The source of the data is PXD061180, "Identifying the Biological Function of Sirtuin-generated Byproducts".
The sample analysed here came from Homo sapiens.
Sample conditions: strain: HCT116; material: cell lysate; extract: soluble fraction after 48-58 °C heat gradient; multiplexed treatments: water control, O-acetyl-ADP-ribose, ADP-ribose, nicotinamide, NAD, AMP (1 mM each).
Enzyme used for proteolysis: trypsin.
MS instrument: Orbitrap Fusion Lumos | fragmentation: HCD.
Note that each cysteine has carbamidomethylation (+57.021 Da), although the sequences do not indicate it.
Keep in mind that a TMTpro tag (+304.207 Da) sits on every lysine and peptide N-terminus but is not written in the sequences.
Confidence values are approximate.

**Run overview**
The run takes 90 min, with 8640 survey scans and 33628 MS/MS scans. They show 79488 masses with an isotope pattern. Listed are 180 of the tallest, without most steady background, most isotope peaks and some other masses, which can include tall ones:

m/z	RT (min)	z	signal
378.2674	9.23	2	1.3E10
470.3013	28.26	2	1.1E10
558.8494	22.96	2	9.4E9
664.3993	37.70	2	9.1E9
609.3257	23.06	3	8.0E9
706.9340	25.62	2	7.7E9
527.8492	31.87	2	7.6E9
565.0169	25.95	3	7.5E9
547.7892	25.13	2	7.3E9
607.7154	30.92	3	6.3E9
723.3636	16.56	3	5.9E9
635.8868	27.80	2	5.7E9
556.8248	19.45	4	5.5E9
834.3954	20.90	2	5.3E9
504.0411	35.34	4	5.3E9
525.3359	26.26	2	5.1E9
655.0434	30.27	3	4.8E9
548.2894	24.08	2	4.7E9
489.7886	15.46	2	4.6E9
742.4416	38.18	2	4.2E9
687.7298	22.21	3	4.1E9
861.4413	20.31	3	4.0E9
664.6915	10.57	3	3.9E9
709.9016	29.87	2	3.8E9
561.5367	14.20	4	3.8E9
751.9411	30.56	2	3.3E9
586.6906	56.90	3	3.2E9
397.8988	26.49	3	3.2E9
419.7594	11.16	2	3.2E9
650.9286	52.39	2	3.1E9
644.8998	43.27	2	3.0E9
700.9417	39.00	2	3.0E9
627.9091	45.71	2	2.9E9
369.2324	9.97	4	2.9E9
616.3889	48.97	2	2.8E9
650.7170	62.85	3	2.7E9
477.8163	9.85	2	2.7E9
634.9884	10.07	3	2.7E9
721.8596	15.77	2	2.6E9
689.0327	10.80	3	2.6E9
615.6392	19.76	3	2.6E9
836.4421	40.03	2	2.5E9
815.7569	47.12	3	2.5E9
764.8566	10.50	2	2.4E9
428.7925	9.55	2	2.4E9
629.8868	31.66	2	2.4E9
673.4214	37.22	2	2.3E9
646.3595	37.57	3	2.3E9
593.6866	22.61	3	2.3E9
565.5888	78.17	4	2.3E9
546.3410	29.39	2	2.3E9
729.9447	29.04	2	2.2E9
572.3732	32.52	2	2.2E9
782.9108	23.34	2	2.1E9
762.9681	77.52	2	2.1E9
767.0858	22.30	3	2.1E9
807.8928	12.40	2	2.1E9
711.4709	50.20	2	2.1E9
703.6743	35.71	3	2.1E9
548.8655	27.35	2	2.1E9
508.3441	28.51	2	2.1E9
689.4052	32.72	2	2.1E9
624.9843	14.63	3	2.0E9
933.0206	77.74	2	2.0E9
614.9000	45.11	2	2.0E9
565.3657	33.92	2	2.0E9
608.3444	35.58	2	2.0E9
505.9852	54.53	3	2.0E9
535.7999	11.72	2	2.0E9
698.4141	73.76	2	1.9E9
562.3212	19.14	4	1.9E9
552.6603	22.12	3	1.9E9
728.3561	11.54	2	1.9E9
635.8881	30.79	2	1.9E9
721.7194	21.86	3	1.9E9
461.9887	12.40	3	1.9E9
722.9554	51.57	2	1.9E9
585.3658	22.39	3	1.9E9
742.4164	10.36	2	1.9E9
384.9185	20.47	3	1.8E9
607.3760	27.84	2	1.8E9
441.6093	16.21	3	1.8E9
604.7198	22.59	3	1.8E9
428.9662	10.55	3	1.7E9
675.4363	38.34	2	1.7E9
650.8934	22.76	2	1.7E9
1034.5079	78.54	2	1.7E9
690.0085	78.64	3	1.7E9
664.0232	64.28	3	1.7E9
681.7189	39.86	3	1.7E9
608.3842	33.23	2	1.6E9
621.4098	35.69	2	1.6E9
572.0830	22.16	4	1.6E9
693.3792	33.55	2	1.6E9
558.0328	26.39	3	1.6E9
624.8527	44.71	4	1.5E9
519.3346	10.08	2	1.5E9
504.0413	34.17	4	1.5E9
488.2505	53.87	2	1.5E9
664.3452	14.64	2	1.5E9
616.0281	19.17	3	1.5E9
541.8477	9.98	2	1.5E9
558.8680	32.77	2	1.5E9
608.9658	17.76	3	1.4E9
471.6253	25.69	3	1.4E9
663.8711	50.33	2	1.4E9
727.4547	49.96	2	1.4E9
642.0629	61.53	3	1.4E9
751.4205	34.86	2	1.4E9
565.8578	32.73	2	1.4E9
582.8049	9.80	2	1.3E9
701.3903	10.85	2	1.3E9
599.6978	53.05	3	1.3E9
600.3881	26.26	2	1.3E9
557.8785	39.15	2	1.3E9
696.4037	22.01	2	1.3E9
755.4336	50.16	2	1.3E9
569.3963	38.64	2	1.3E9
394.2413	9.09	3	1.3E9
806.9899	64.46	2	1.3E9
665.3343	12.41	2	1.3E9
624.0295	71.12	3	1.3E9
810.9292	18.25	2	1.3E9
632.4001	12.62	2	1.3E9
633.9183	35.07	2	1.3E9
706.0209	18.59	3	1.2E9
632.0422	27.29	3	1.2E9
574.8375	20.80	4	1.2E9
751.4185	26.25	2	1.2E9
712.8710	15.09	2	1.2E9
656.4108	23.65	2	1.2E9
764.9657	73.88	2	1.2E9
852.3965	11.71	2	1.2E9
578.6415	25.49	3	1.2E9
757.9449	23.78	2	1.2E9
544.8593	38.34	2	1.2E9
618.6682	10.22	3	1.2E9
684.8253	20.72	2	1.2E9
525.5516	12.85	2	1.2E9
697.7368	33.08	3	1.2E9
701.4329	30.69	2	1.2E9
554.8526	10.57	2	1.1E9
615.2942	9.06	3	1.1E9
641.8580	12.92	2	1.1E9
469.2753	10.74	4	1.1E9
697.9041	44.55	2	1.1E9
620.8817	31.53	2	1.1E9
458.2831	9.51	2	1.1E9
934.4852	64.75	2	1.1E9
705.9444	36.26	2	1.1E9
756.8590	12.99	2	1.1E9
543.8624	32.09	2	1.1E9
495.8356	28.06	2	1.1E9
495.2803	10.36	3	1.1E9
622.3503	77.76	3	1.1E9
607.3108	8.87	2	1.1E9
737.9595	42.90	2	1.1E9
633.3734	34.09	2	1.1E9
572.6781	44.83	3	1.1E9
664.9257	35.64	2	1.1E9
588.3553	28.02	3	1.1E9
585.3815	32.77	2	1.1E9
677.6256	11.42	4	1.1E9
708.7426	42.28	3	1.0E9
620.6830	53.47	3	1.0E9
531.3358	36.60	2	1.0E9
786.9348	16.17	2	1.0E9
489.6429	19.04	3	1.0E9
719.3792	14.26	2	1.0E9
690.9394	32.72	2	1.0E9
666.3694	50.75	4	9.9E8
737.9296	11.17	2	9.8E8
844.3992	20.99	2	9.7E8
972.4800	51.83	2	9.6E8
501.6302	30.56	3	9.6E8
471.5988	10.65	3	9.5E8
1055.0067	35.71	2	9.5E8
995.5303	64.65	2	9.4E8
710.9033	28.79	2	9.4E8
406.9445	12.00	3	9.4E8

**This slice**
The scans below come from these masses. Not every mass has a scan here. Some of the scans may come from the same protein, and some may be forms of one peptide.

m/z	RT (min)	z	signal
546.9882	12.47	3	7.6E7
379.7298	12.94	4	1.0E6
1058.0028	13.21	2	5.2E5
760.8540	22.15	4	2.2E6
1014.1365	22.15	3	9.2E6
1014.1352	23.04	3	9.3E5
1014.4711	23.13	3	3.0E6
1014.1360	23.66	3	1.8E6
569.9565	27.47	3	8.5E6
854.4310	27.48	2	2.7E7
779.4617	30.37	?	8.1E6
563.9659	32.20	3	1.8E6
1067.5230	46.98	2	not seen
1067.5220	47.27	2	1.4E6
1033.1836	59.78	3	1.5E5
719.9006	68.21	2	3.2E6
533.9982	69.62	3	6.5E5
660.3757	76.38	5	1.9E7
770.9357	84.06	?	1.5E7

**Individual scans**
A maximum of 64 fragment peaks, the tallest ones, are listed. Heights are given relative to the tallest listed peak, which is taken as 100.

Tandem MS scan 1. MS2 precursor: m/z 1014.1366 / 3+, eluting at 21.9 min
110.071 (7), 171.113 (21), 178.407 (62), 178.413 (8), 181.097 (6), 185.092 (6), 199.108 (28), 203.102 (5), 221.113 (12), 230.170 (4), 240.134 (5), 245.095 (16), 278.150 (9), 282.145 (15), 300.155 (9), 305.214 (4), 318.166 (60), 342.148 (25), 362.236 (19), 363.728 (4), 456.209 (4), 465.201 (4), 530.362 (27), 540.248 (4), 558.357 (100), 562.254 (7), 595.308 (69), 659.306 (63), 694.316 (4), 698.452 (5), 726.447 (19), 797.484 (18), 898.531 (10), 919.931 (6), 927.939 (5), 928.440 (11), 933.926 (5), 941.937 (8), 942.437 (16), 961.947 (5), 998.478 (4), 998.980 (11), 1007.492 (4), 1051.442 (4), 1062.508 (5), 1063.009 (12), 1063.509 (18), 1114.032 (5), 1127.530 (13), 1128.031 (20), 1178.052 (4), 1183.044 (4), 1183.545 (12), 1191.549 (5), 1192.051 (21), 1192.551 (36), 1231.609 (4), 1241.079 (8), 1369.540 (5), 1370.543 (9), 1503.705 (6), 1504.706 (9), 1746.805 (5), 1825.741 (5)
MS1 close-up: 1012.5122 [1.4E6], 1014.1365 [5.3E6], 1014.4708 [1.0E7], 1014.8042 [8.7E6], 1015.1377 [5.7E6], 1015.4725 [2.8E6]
Assigned peaks:
y2 +TT	221.113
y3 +P	318.166
y4 +M(ox)	465.201
y5 +P	562.254
y6 +P	659.306
b1 +G	362.236
b3 +PV	558.357
b5 +PA	726.447
b6 +A	797.484
b7 +T	898.531
b13	1503.705
b17^2	941.937
b18^2 +L	998.478
b19^2 +Q	1062.508
b21^2 +EE	1191.549
y2-H2O	203.102
y3-H2O	300.155
y6-CH4SO	595.308
b21-NH3^2	1183.044
a3	530.362
a5	698.452
PT-CO internal	171.113
PT-H2O internal	181.097
PT internal	199.108
PAA internal	240.134
PM(ox) internal	245.095
PPM(ox) internal	342.148
PAATN(deam) internal	456.209
PPM(ox)PT internal	540.248
immonium H	110.071
intact tag	305.214
b17^2+i	942.437
b19^2+i	1063.009
b19^2+2i	1063.509
b13+i	1504.706
Possible identities: {"GPVPAATN(deam)GCTGDANGHLQEEPPM(ox)PTT": "85%", "GPVPAATNGCTGDAN(deam)GHLQEEPPM(ox)PTT": "5%"}
Positional isomers that this scan does not fully resolve.

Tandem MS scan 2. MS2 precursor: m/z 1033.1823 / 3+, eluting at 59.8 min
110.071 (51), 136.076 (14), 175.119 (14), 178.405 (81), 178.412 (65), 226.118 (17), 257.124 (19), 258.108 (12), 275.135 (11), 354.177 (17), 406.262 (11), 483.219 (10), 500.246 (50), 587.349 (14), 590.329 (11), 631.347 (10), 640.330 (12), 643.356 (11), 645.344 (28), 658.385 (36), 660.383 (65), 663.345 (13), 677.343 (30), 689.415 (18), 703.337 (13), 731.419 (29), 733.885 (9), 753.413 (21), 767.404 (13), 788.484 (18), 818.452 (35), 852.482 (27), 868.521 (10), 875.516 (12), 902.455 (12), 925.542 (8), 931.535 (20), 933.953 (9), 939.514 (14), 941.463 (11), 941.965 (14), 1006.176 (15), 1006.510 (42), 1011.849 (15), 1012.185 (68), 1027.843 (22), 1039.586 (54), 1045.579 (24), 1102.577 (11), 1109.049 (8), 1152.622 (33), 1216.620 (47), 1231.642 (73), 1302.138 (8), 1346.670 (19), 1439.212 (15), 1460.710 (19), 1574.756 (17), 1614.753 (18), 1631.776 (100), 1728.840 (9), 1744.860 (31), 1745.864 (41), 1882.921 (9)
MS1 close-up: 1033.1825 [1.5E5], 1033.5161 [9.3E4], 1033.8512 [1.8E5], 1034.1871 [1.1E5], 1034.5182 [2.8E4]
Assigned peaks:
y1 +R	175.119
y5	660.383
y6 +A	731.419
y7 +S	818.452
y8 +L	931.535
y9 +N	1045.579
y11 +GE	1231.642
y12 +D	1346.670
y13 +N	1460.710
y14 +N	1574.756
y15 +G	1631.776
y16 +L	1744.860
y17^2 +H	941.463
b1 +T	406.262
b3 +M(ox)S	640.330
b4 +I	753.413
b5 +V	852.482
b6 +S	939.514
b7 +Y	1102.577
b8 +N	1216.620
b9^2 +H	677.343
b10^2 +L	733.885
b14^2	933.953
y5-NH3	643.356
y15-NH3	1614.753
b4-CH4SO	689.415
b5-CH4SO	788.484
b6-CH4SO	875.516
b8-CH4SO	1152.622
precursor-CH4SO^3	1011.849
immonium H	110.071
immonium Y	136.076
y17^2+i	941.965
y16+i	1745.864
Possible identities: {"TM(ox)SIVSYNHLGNNDGENLSAPLQFR": "99%"}

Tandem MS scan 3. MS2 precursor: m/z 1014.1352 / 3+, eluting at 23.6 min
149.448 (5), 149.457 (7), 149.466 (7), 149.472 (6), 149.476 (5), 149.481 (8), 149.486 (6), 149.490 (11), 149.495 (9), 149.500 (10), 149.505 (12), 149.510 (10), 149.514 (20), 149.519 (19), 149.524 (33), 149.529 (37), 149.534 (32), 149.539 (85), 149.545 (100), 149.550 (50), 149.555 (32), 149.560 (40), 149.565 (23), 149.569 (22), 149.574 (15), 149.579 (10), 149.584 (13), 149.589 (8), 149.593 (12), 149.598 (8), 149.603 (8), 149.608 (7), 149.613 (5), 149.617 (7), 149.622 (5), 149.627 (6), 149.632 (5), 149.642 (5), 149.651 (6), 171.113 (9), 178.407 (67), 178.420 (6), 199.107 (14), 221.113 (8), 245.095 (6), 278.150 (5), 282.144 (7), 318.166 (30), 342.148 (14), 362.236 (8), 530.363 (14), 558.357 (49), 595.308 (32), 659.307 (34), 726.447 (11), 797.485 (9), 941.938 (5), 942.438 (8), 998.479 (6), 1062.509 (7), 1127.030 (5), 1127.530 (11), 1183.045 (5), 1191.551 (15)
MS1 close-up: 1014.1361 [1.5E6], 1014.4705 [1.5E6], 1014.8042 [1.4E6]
Assigned peaks:
y2 +TT	221.113
y3 +P	318.166
y6 +PPM(ox)	659.307
b1 +G	362.236
b3 +PV	558.357
b5 +PA	726.447
b6 +A	797.485
b17^2	941.938
b18^2 +L	998.479
b19^2 +Q	1062.509
b20^2 +E	1127.030
b21^2 +E	1191.551
y6-CH4SO	595.308
b21-NH3^2	1183.045
a3	530.363
b17^2+i	942.438
b20^2+i	1127.530
Possible identities: {"GPVPAATN(deam)GCTGDANGHLQEEPPM(ox)PTT": "45%", "GPVPAATNGCTGDAN(deam)GHLQEEPPM(ox)PTT": "35%"}
Positional isomers that this scan does not fully resolve.

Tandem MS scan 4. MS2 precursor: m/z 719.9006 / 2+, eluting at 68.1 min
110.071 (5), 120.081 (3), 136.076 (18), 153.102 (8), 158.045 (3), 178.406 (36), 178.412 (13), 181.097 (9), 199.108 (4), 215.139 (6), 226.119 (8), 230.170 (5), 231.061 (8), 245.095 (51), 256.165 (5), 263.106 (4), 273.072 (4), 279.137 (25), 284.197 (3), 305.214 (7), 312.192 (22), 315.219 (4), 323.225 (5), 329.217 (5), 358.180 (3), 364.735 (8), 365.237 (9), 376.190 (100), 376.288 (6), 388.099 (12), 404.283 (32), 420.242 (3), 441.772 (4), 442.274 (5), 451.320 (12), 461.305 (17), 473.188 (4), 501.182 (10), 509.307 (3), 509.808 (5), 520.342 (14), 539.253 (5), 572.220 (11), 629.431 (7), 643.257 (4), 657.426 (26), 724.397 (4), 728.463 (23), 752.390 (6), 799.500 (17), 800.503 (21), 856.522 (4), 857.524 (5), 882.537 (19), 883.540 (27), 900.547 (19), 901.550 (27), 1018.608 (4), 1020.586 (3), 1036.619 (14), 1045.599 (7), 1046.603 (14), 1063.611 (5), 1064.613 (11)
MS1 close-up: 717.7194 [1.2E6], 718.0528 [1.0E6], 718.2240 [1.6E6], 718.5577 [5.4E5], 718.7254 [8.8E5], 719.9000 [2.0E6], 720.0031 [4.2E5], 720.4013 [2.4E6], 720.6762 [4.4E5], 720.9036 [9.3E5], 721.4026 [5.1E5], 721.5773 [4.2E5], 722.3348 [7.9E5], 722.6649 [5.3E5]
Assigned peaks:
y2 +M(ox)L	279.137
y3 +P	376.190
y4 +Y	539.253
b1 +V	404.283
b2 +G	461.305
b4 +PV	657.426
b5 +A	728.463
b6 +A	799.500
b7 +T	900.547
b8 +Y	1063.611
y2-CH4SO	215.139
y3-CH4SO	312.192
y3-H2O	358.180
b7-H2O	882.537
b8-H2O	1045.599
a1	376.288
a4	629.431
PM(ox) internal	245.095
immonium Y	136.076
intact tag	305.214
Possible identities: {"VGPVAATYPM(ox)L": "99%"}

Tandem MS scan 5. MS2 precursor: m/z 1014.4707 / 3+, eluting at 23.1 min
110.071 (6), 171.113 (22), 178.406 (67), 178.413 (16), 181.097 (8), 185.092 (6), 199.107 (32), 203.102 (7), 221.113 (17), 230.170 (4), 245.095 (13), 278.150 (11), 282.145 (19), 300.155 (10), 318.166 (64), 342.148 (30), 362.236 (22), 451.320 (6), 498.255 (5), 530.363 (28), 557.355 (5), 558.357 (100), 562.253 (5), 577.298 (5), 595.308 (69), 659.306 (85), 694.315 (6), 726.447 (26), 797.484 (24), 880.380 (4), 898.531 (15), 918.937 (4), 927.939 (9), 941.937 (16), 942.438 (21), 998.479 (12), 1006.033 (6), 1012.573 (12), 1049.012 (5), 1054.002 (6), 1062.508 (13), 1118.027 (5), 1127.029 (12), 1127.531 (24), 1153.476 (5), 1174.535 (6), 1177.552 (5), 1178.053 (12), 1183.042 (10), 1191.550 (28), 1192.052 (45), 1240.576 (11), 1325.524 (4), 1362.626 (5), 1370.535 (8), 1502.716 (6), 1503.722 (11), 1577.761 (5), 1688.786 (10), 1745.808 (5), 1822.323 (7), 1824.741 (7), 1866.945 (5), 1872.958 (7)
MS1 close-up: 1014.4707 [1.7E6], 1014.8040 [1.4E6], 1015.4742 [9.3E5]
Assigned peaks:
y2 +TT	221.113
y3 +P	318.166
y5 +PM(ox)	562.253
y6 +P	659.306
b1 +G	362.236
b3 +PV	558.357
b5 +PA	726.447
b6 +A	797.484
b7 +T	898.531
b8 +N	1012.573
b13	1502.716
b15 +AN(deam)	1688.786
b16 +G	1745.808
b17^2 +H	941.937
b18^2 +L	998.479
b19^2 +Q	1062.508
b20^2 +E	1127.029
b21^2 +E	1191.550
y2-H2O	203.102
y3-H2O	300.155
y5-CH4SO	498.255
y6-CH4SO	595.308
b19-NH3^2	1054.002
b20-H2O^2	1118.027
b21-NH3^2	1183.042
a3	530.363
PT-CO internal	171.113
PT-H2O internal	181.097
PT internal	199.107
PM(ox) internal	245.095
PPM(ox) internal	342.148
immonium H	110.071
b17^2+i	942.438
b20^2+i	1127.531
b21^2+i	1192.052
b13+i	1503.722
Possible identities: {"GPVPAATNGCTGDAN(deam)GHLQEEPPM(ox)PTT with an M+1 precursor": "90%"}

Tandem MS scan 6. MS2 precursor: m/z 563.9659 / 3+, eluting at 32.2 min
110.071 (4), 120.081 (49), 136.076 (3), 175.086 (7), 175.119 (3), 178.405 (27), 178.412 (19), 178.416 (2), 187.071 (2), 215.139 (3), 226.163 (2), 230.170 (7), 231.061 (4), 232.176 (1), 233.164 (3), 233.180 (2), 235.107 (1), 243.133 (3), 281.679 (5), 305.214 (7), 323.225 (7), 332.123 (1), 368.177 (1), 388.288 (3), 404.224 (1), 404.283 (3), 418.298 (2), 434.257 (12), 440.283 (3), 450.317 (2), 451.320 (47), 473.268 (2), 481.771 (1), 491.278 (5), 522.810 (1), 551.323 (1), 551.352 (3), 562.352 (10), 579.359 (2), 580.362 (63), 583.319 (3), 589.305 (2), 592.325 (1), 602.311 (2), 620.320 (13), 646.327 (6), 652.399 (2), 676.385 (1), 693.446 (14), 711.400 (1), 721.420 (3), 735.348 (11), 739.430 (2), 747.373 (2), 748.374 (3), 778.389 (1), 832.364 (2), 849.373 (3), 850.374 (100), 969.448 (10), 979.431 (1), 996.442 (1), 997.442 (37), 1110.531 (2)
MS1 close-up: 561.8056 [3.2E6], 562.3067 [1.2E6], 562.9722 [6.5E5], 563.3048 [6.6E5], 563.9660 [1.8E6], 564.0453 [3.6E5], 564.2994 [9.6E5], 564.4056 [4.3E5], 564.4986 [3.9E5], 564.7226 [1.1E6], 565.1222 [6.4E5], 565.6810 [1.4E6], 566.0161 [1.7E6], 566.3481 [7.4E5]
Assigned peaks:
y1 +K	451.320
y1^2	226.163
y2 +E	580.362
y3 +L	693.446
b1 +E	434.257
b2 +G	491.278
b3 +E	620.320
b4 +D	735.348
b5 +D	850.374
b6 +F	997.442
b7 +L	1110.531
y2-H2O	562.352
y2-H2O^2	281.679
b2-H2O	473.268
b3-H2O	602.311
b5-H2O	832.364
b6-H2O	979.431
a3	592.325
a6	969.448
GE internal	187.071
LE-CO internal	215.139
DD internal	231.061
LE internal	243.133
immonium F	120.081
intact tag	305.214
Possible identities: {"EGEDDFLEK": "99%"}

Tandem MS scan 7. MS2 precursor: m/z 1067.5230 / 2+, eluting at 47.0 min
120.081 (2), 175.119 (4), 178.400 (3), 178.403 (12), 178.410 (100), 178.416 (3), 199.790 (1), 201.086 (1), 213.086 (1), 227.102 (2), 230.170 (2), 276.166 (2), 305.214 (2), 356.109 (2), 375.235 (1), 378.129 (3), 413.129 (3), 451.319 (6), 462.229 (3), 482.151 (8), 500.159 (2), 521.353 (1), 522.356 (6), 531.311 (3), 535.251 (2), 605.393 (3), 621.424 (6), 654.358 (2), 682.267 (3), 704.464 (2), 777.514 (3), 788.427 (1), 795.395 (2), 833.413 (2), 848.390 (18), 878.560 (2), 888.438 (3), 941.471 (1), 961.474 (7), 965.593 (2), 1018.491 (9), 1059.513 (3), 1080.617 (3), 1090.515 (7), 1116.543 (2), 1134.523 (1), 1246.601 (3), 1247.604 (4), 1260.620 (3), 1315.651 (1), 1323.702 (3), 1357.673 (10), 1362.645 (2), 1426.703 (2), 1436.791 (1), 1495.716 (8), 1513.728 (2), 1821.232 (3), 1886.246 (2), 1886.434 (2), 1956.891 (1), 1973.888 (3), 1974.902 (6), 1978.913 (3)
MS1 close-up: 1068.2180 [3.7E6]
Assigned peaks:
y1 +R	175.119
y2 +T	276.166
y4 +GE	462.229
y9	1018.491
y11 +ID	1246.601
b2 +PE	531.311
b5 +NQD	888.438
b7 +ID	1116.543
intact tag	305.214
y11+i	1247.604
Possible identities: {"PENQDIDWGALEGETR": "80%"}

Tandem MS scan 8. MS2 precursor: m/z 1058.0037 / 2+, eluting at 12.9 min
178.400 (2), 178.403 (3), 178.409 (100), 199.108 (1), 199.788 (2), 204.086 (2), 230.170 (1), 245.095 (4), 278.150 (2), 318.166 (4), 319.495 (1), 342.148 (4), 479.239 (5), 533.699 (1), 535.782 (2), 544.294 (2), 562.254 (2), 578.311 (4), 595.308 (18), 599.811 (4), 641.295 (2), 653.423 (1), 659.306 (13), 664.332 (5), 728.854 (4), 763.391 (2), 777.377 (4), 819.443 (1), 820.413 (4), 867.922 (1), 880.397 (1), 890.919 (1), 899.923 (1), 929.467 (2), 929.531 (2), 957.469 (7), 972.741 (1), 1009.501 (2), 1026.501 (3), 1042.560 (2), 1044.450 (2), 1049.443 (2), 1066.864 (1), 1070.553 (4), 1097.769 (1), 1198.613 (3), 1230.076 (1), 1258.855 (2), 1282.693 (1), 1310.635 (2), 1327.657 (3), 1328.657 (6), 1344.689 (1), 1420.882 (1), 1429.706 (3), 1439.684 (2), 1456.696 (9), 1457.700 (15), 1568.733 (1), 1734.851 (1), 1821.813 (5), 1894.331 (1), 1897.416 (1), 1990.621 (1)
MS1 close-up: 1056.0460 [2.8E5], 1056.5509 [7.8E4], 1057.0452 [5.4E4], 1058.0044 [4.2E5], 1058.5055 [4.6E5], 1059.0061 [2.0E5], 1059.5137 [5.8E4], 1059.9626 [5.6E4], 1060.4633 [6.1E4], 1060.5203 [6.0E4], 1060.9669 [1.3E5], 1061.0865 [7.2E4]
Against scan 1, this peptide measures about 925.40 Da lighter. Recurring here: scan 1's y3, y5 and y6. Shifted by that mass, divided by the ion's charge: that scan's b13 to 578.311 (b3 here), b18^2 to 535.782 (b8^2 here), b19^2 to 599.811 (b9^2 here), b21^2 to 728.854 (b11^2 here).
Assigned peaks:
y3 +PTT	318.166
y5 +PM(ox)	562.254
y6 +P	659.306
b3 +TGD	578.311
b5 +AN	763.391
b6 +G	820.413
b7 +H	957.469
b8 +L	1070.553
b8^2	535.782
b9 +Q	1198.613
b9^2	599.811
b10 +E	1327.657
b10^2	664.332
b11 +E	1456.696
b11^2	728.854
b12^2 +P	777.377
y6-CH4SO	595.308
y6-H2O	641.295
b10-NH3	1310.635
b11-NH3	1439.684
b14-NH3^2	890.919
a8	1042.560
PPM(ox) internal	342.148
b11+i	1457.700
Possible identities: {"TGDANGHLQEEPPM(ox)PTT": "98%"}

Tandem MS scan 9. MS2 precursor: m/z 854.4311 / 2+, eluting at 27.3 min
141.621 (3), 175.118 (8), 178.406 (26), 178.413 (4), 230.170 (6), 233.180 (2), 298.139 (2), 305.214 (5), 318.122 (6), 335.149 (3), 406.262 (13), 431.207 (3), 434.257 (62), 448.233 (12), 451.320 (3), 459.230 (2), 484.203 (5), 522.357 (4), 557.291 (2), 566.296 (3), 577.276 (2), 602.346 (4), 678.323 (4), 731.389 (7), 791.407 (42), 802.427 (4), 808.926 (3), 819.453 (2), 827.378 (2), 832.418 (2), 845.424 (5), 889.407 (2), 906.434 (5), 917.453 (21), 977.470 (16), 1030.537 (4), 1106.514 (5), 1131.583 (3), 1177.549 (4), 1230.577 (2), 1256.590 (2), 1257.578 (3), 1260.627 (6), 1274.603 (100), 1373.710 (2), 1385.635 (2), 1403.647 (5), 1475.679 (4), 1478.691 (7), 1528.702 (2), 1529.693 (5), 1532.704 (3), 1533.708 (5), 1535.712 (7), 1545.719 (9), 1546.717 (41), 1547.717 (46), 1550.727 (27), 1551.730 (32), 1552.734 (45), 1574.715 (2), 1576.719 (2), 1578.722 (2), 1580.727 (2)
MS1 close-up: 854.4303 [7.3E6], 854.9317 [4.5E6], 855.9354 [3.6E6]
Assigned peaks:
y1 +R	175.118
y2 +C	335.149
y3 +L	448.233
y4 +E	577.276
y5 +T	678.323
y6 +I	791.407
y7 +D	906.434
y8 +A	977.470
y9 +E	1106.514
y10 +A	1177.549
y11 +P	1274.603
b1 +E	434.257
b3 +PA	602.346
b4 +E	731.389
b5 +A	802.427
b6 +D	917.453
b7 +I	1030.537
b8 +T	1131.583
b9 +E	1260.627
b10 +L	1373.710
y2-NH3	318.122
y3-NH3	431.207
y7-NH3	889.407
y11-H2O	1256.590
y11-NH3	1257.578
a1	406.262
precursor-H2O^2	845.424
PAE internal	298.139
PAEAD internal	484.203
intact tag	305.214
Possible identities: {"EPAEADITELCR": "99%"}

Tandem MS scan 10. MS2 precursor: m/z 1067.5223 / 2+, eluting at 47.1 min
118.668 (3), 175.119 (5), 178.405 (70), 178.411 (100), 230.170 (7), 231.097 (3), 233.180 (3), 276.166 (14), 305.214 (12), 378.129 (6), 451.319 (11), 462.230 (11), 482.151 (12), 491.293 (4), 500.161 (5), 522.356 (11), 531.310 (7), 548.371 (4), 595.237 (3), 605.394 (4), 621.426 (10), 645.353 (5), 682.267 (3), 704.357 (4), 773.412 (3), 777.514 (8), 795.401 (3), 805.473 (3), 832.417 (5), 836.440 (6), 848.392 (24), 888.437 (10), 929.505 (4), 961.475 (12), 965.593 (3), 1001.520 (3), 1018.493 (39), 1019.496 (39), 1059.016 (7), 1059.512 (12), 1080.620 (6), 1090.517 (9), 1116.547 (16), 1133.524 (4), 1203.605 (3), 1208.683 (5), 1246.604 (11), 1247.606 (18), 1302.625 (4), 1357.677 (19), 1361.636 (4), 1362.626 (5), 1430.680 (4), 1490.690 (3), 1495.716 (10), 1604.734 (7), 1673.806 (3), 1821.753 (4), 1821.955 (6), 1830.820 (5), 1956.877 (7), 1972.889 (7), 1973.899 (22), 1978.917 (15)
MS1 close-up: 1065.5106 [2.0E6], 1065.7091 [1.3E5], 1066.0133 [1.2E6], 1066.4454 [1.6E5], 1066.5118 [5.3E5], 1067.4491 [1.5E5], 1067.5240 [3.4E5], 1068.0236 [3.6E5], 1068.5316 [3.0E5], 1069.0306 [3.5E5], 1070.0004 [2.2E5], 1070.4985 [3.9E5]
Assigned peaks:
y1 +R	175.119
y2 +T	276.166
y4 +GE	462.230
y6 +LE	704.357
y8 +GA	832.417
y9 +W	1018.493
y10 +D	1133.524
y11 +I	1246.604
y12 +D	1361.636
b2 +PE	531.310
b3 +N	645.353
b4 +Q	773.412
b5 +D	888.437
b6 +I	1001.520
b7 +D	1116.547
b8 +W	1302.625
b10 +GA	1430.680
precursor-NH3^2	1059.016
intact tag	305.214
y9+i	1019.496
precursor-NH3^2+i	1059.512
Possible identities: {"PENQDIDWGALEGETR": "99%"}

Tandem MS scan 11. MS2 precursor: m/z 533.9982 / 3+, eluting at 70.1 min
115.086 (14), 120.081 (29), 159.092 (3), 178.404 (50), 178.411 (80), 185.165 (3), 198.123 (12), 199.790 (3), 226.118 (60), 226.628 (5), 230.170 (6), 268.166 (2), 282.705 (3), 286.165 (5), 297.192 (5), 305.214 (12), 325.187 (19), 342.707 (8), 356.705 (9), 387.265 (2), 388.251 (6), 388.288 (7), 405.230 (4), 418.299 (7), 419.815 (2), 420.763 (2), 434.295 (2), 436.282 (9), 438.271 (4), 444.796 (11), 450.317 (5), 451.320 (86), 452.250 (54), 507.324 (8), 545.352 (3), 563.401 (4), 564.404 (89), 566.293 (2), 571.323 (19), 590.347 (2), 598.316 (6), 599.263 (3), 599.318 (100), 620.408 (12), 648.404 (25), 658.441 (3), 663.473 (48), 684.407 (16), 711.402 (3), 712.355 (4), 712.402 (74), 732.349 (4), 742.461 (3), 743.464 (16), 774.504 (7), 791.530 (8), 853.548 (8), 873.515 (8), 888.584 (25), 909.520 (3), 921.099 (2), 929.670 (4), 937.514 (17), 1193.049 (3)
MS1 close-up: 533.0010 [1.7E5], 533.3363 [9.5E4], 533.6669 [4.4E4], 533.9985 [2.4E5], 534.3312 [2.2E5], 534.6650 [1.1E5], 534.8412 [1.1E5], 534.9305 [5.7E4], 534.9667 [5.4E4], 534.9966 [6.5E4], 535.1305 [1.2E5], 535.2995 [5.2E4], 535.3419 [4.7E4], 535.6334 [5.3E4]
Assigned peaks:
y1 +K	451.320
y2 +I	564.404
y2^2	282.705
y3 +V	663.473
y4 +Q	791.530
y5 +P	888.584
y5^2	444.796
b1 +M(ox)	452.250
b2 +F	599.318
b3 +L	712.402
b5 +PQ	937.514
y1-NH3	434.295
y4-NH3	774.504
y5-NH3^2	436.282
b3-CH4SO	648.404
b5-CH4SO	873.515
a2	571.323
a3	684.407
a5	909.520
PQ-CO internal	198.123
PQ internal	226.118
PQV internal	325.187
LPQV internal	438.271
immonium F	120.081
intact tag	305.214
Possible identities: {"M(ox)FLPQVIK": "99%"}

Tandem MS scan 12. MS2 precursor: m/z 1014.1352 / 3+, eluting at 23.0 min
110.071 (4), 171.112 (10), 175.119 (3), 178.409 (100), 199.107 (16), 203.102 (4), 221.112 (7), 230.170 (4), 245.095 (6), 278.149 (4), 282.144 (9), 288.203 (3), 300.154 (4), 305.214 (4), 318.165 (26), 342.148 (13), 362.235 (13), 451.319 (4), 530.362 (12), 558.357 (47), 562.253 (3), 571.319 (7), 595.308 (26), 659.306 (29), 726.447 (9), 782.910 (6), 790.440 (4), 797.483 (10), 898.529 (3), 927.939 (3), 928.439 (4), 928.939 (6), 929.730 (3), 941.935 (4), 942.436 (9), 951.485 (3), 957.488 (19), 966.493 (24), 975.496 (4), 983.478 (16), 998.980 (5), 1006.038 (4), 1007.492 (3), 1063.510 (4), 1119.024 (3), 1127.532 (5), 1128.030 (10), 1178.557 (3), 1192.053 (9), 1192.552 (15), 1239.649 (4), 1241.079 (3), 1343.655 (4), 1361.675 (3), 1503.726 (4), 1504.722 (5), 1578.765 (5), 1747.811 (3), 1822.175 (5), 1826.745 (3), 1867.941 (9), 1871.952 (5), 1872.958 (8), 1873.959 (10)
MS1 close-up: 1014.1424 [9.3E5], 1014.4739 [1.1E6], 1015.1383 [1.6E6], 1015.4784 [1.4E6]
Same precursor as scan 1. Shared peaks include scan 1's b5, b6, b7, b17^2, y2, y3, y5 and y6.
Assigned peaks:
y2 +TT	221.112
y3 +P	318.165
y5 +PM(ox)	562.253
y6 +P	659.306
b1 +G	362.235
b3 +PV	558.357
b5 +PA	726.447
b6 +A	797.483
b7 +T	898.529
b17^2	941.935
y2-H2O	203.102
y3-H2O	300.154
y6-CH4SO	595.308
a3	530.362
PPM(ox) internal	342.148
immonium H	110.071
intact tag	305.214
b17^2+i	942.436
Possible identities: {"GPVPAATN(deam)GCTGDANGHLQEEPPM(ox)PTT": "50%", "GPVPAATNGCTGDAN(deam)GHLQEEPPM(ox)PTT": "30%"}
Positional isomers that this scan does not fully resolve.

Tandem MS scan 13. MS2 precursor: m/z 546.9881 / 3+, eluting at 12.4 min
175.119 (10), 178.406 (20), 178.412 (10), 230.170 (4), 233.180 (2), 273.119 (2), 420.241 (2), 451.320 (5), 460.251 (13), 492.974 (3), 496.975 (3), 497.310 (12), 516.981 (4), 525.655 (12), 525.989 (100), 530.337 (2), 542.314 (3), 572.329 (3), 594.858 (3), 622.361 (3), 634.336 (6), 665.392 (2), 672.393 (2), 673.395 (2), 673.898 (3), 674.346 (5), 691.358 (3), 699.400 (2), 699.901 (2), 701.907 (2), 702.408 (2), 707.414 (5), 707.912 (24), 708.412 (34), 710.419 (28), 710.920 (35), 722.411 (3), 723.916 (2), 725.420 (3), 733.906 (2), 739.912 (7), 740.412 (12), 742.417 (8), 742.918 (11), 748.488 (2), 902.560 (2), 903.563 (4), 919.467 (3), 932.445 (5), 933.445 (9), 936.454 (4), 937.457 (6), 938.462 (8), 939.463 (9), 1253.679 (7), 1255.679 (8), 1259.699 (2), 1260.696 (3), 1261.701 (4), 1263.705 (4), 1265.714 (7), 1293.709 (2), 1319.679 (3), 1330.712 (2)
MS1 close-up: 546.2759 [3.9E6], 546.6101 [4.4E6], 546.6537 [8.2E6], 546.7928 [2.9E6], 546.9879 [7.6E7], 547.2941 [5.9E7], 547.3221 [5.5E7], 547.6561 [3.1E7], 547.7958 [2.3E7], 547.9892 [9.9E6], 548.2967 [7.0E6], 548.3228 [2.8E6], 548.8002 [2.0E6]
Assigned peaks:
y1 +K	451.320
y4 +PSL	748.488
y6 +PG	902.560
b3-CH4SO	673.395
precursor-CH4SO^3	525.655
Possible identities: {"M(ox)ERPGPSLK": "90%"}
Looks chimeric with: DVDGLDR, 2+, precursor 547.29. Ions: y1 175.119, y4 460.251, b3 634.336, y6 674.346, b4 691.358, b6 919.467

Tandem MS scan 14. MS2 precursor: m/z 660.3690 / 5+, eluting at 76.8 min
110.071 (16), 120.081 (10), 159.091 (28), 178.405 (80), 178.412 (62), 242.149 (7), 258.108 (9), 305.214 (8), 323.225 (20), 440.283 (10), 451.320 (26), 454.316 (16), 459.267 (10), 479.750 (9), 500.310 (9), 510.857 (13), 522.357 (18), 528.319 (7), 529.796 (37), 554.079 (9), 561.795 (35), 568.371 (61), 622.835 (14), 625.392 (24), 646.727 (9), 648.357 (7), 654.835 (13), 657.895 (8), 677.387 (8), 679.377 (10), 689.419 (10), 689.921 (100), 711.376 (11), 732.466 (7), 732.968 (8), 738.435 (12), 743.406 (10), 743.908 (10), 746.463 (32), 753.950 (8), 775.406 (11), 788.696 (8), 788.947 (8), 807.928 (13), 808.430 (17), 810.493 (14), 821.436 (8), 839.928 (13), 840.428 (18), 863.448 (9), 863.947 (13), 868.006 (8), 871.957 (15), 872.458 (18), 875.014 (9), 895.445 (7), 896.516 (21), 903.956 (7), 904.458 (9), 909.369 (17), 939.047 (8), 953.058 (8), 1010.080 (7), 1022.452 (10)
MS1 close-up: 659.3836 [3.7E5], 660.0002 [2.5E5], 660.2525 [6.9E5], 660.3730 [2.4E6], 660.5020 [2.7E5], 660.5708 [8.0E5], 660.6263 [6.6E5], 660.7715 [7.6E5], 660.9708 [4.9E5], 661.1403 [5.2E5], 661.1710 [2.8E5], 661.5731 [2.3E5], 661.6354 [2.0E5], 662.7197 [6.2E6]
Assigned peaks:
y9^2	561.795
y10^2 +W	654.835
y11^2 +L	711.376
y12^2 +Q	775.406
y13^2 +E	839.928
y14^2 +Q	903.956
b3^2 +AKV	454.316
b4^2 +L	510.857
b5^2 +D	568.371
b7^2 +WG	689.921
b8^2 +L	746.463
b9^2 +Q	810.493
b10^2 +E	875.014
b11^2 +Q	939.047
y9-CH4SO^2	529.796
y10-CH4SO^2	622.835
y11-CH4SO^2	679.377
y12-CH4SO^2	743.406
y13-CH4SO^2	807.928
y14-CH4SO^2	871.957
y14-NH3^2	895.445
immonium H	110.071
immonium W	159.091
intact tag	305.214
y12-CH4SO^2+i	743.908
y13-CH4SO^2+i	808.430
y13^2+i	840.428
y14-CH4SO^2+i	872.458
y14^2+i	904.458
Possible identities: {"AKVLDWGLQEQLWPHM(ox)EALRPR": "85%"}

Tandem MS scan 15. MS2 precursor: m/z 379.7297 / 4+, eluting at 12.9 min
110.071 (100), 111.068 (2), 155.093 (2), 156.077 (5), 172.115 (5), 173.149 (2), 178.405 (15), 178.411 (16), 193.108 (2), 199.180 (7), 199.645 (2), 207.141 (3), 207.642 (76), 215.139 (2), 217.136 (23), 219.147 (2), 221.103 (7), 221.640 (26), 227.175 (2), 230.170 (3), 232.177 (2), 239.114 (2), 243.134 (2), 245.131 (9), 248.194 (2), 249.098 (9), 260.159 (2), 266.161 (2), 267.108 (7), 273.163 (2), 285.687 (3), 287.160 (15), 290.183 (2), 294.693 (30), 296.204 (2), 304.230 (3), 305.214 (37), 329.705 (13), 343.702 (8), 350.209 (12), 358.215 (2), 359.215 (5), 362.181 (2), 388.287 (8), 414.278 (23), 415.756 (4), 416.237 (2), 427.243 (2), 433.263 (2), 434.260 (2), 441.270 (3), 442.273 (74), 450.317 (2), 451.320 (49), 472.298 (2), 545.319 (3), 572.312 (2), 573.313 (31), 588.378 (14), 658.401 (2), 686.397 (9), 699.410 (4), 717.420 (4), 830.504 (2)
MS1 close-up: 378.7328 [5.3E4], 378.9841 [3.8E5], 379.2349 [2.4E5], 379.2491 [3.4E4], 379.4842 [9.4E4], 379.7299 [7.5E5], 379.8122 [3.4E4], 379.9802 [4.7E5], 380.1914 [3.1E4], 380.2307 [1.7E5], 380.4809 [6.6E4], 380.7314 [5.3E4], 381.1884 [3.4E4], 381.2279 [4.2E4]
Assigned peaks:
y1 +K	451.320
y2 +H	588.378
y2^2	294.693
y3 +E	717.420
y3^2	359.215
y4 +L	830.504
y4^2	415.756
y5^2 +L	472.298
b1 +H	442.273
b1^2	221.640
b2 +M	573.313
b2^2	287.160
b3 +L	686.397
b3^2	343.702
y3-H2O	699.410
y3-H2O^2	350.209
a1	414.278
a2	545.319
a3	658.401
LL-CO internal	199.180
LE-CO internal	215.139
ML-CO internal	217.136
LL internal	227.175
EH-CO internal	239.114
LE internal	243.134
ML internal	245.131
EH-H2O internal	249.098
EH internal	267.108
MLL internal	358.215
immonium H	110.071
intact tag	305.214
Possible identities: {"HMLLEHK": "90%", "HMIIEHK": "10%"}
The I/L forms fit the peaks equally well.

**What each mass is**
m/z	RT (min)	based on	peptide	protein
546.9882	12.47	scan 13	M(ox)ERPGPSLK	ISYNA1
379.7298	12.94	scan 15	HMLLEHK	ISYNA1 (or a close relative)
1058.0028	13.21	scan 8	TGDANGHLQEEPPM(ox)PTT	ISYNA1
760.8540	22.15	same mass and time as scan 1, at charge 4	GPVPAATN(deam)GCTGDANGHLQEEPPM(ox)PTT (site uncertain)	ISYNA1
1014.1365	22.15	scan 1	GPVPAATN(deam)GCTGDANGHLQEEPPM(ox)PTT (site uncertain)	ISYNA1
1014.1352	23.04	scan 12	GPVPAATN(deam)GCTGDANGHLQEEPPM(ox)PTT (uncertain)	ISYNA1, if the peptide is right
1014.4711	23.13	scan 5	GPVPAATNGCTGDAN(deam)GHLQEEPPM(ox)PTT with an M+1 precursor	ISYNA1
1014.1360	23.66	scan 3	GPVPAATN(deam)GCTGDANGHLQEEPPM(ox)PTT (site uncertain)	ISYNA1
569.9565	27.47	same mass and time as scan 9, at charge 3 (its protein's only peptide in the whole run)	EPAEADITELCR	BLOC1S2 (rests on one peptide)
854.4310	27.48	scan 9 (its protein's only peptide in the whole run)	EPAEADITELCR	BLOC1S2 (rests on one peptide)
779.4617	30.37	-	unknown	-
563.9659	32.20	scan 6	EGEDDFLEK	MTR
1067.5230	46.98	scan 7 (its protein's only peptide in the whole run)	PENQDIDWGALEGETR (uncertain)	LCP1, if the peptide is right (rests on one peptide)
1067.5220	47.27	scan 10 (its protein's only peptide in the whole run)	PENQDIDWGALEGETR	LCP1 (rests on one peptide)
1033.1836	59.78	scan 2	TM(ox)SIVSYNHLGNNDGENLSAPLQFR	ISYNA1
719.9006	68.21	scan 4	VGPVAATYPM(ox)L	ISYNA1
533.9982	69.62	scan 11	M(ox)FLPQVIK	MTR
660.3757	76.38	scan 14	AKVLDWGLQEQLWPHM(ox)EALRPR	ISYNA1
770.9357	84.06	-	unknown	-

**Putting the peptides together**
- Scans 1, 2, 3, 4, 5, 8, 13, 14 and 15: 7 peptides of Inositol-3-phosphate synthase 1 (ISYNA1, Q9NPH2). These scans cover residues 154-175, 326-350, 501-516, 518-528 and 532-558 of its 558 residues. 1 of the peptides could also come from a close relative. Scan 12 may belong here too.
- Scans 6 and 11: 2 peptides of Methionine synthase (MTR, Q99707). These scans cover residues 476-484 and 728-735 of its 1265 residues.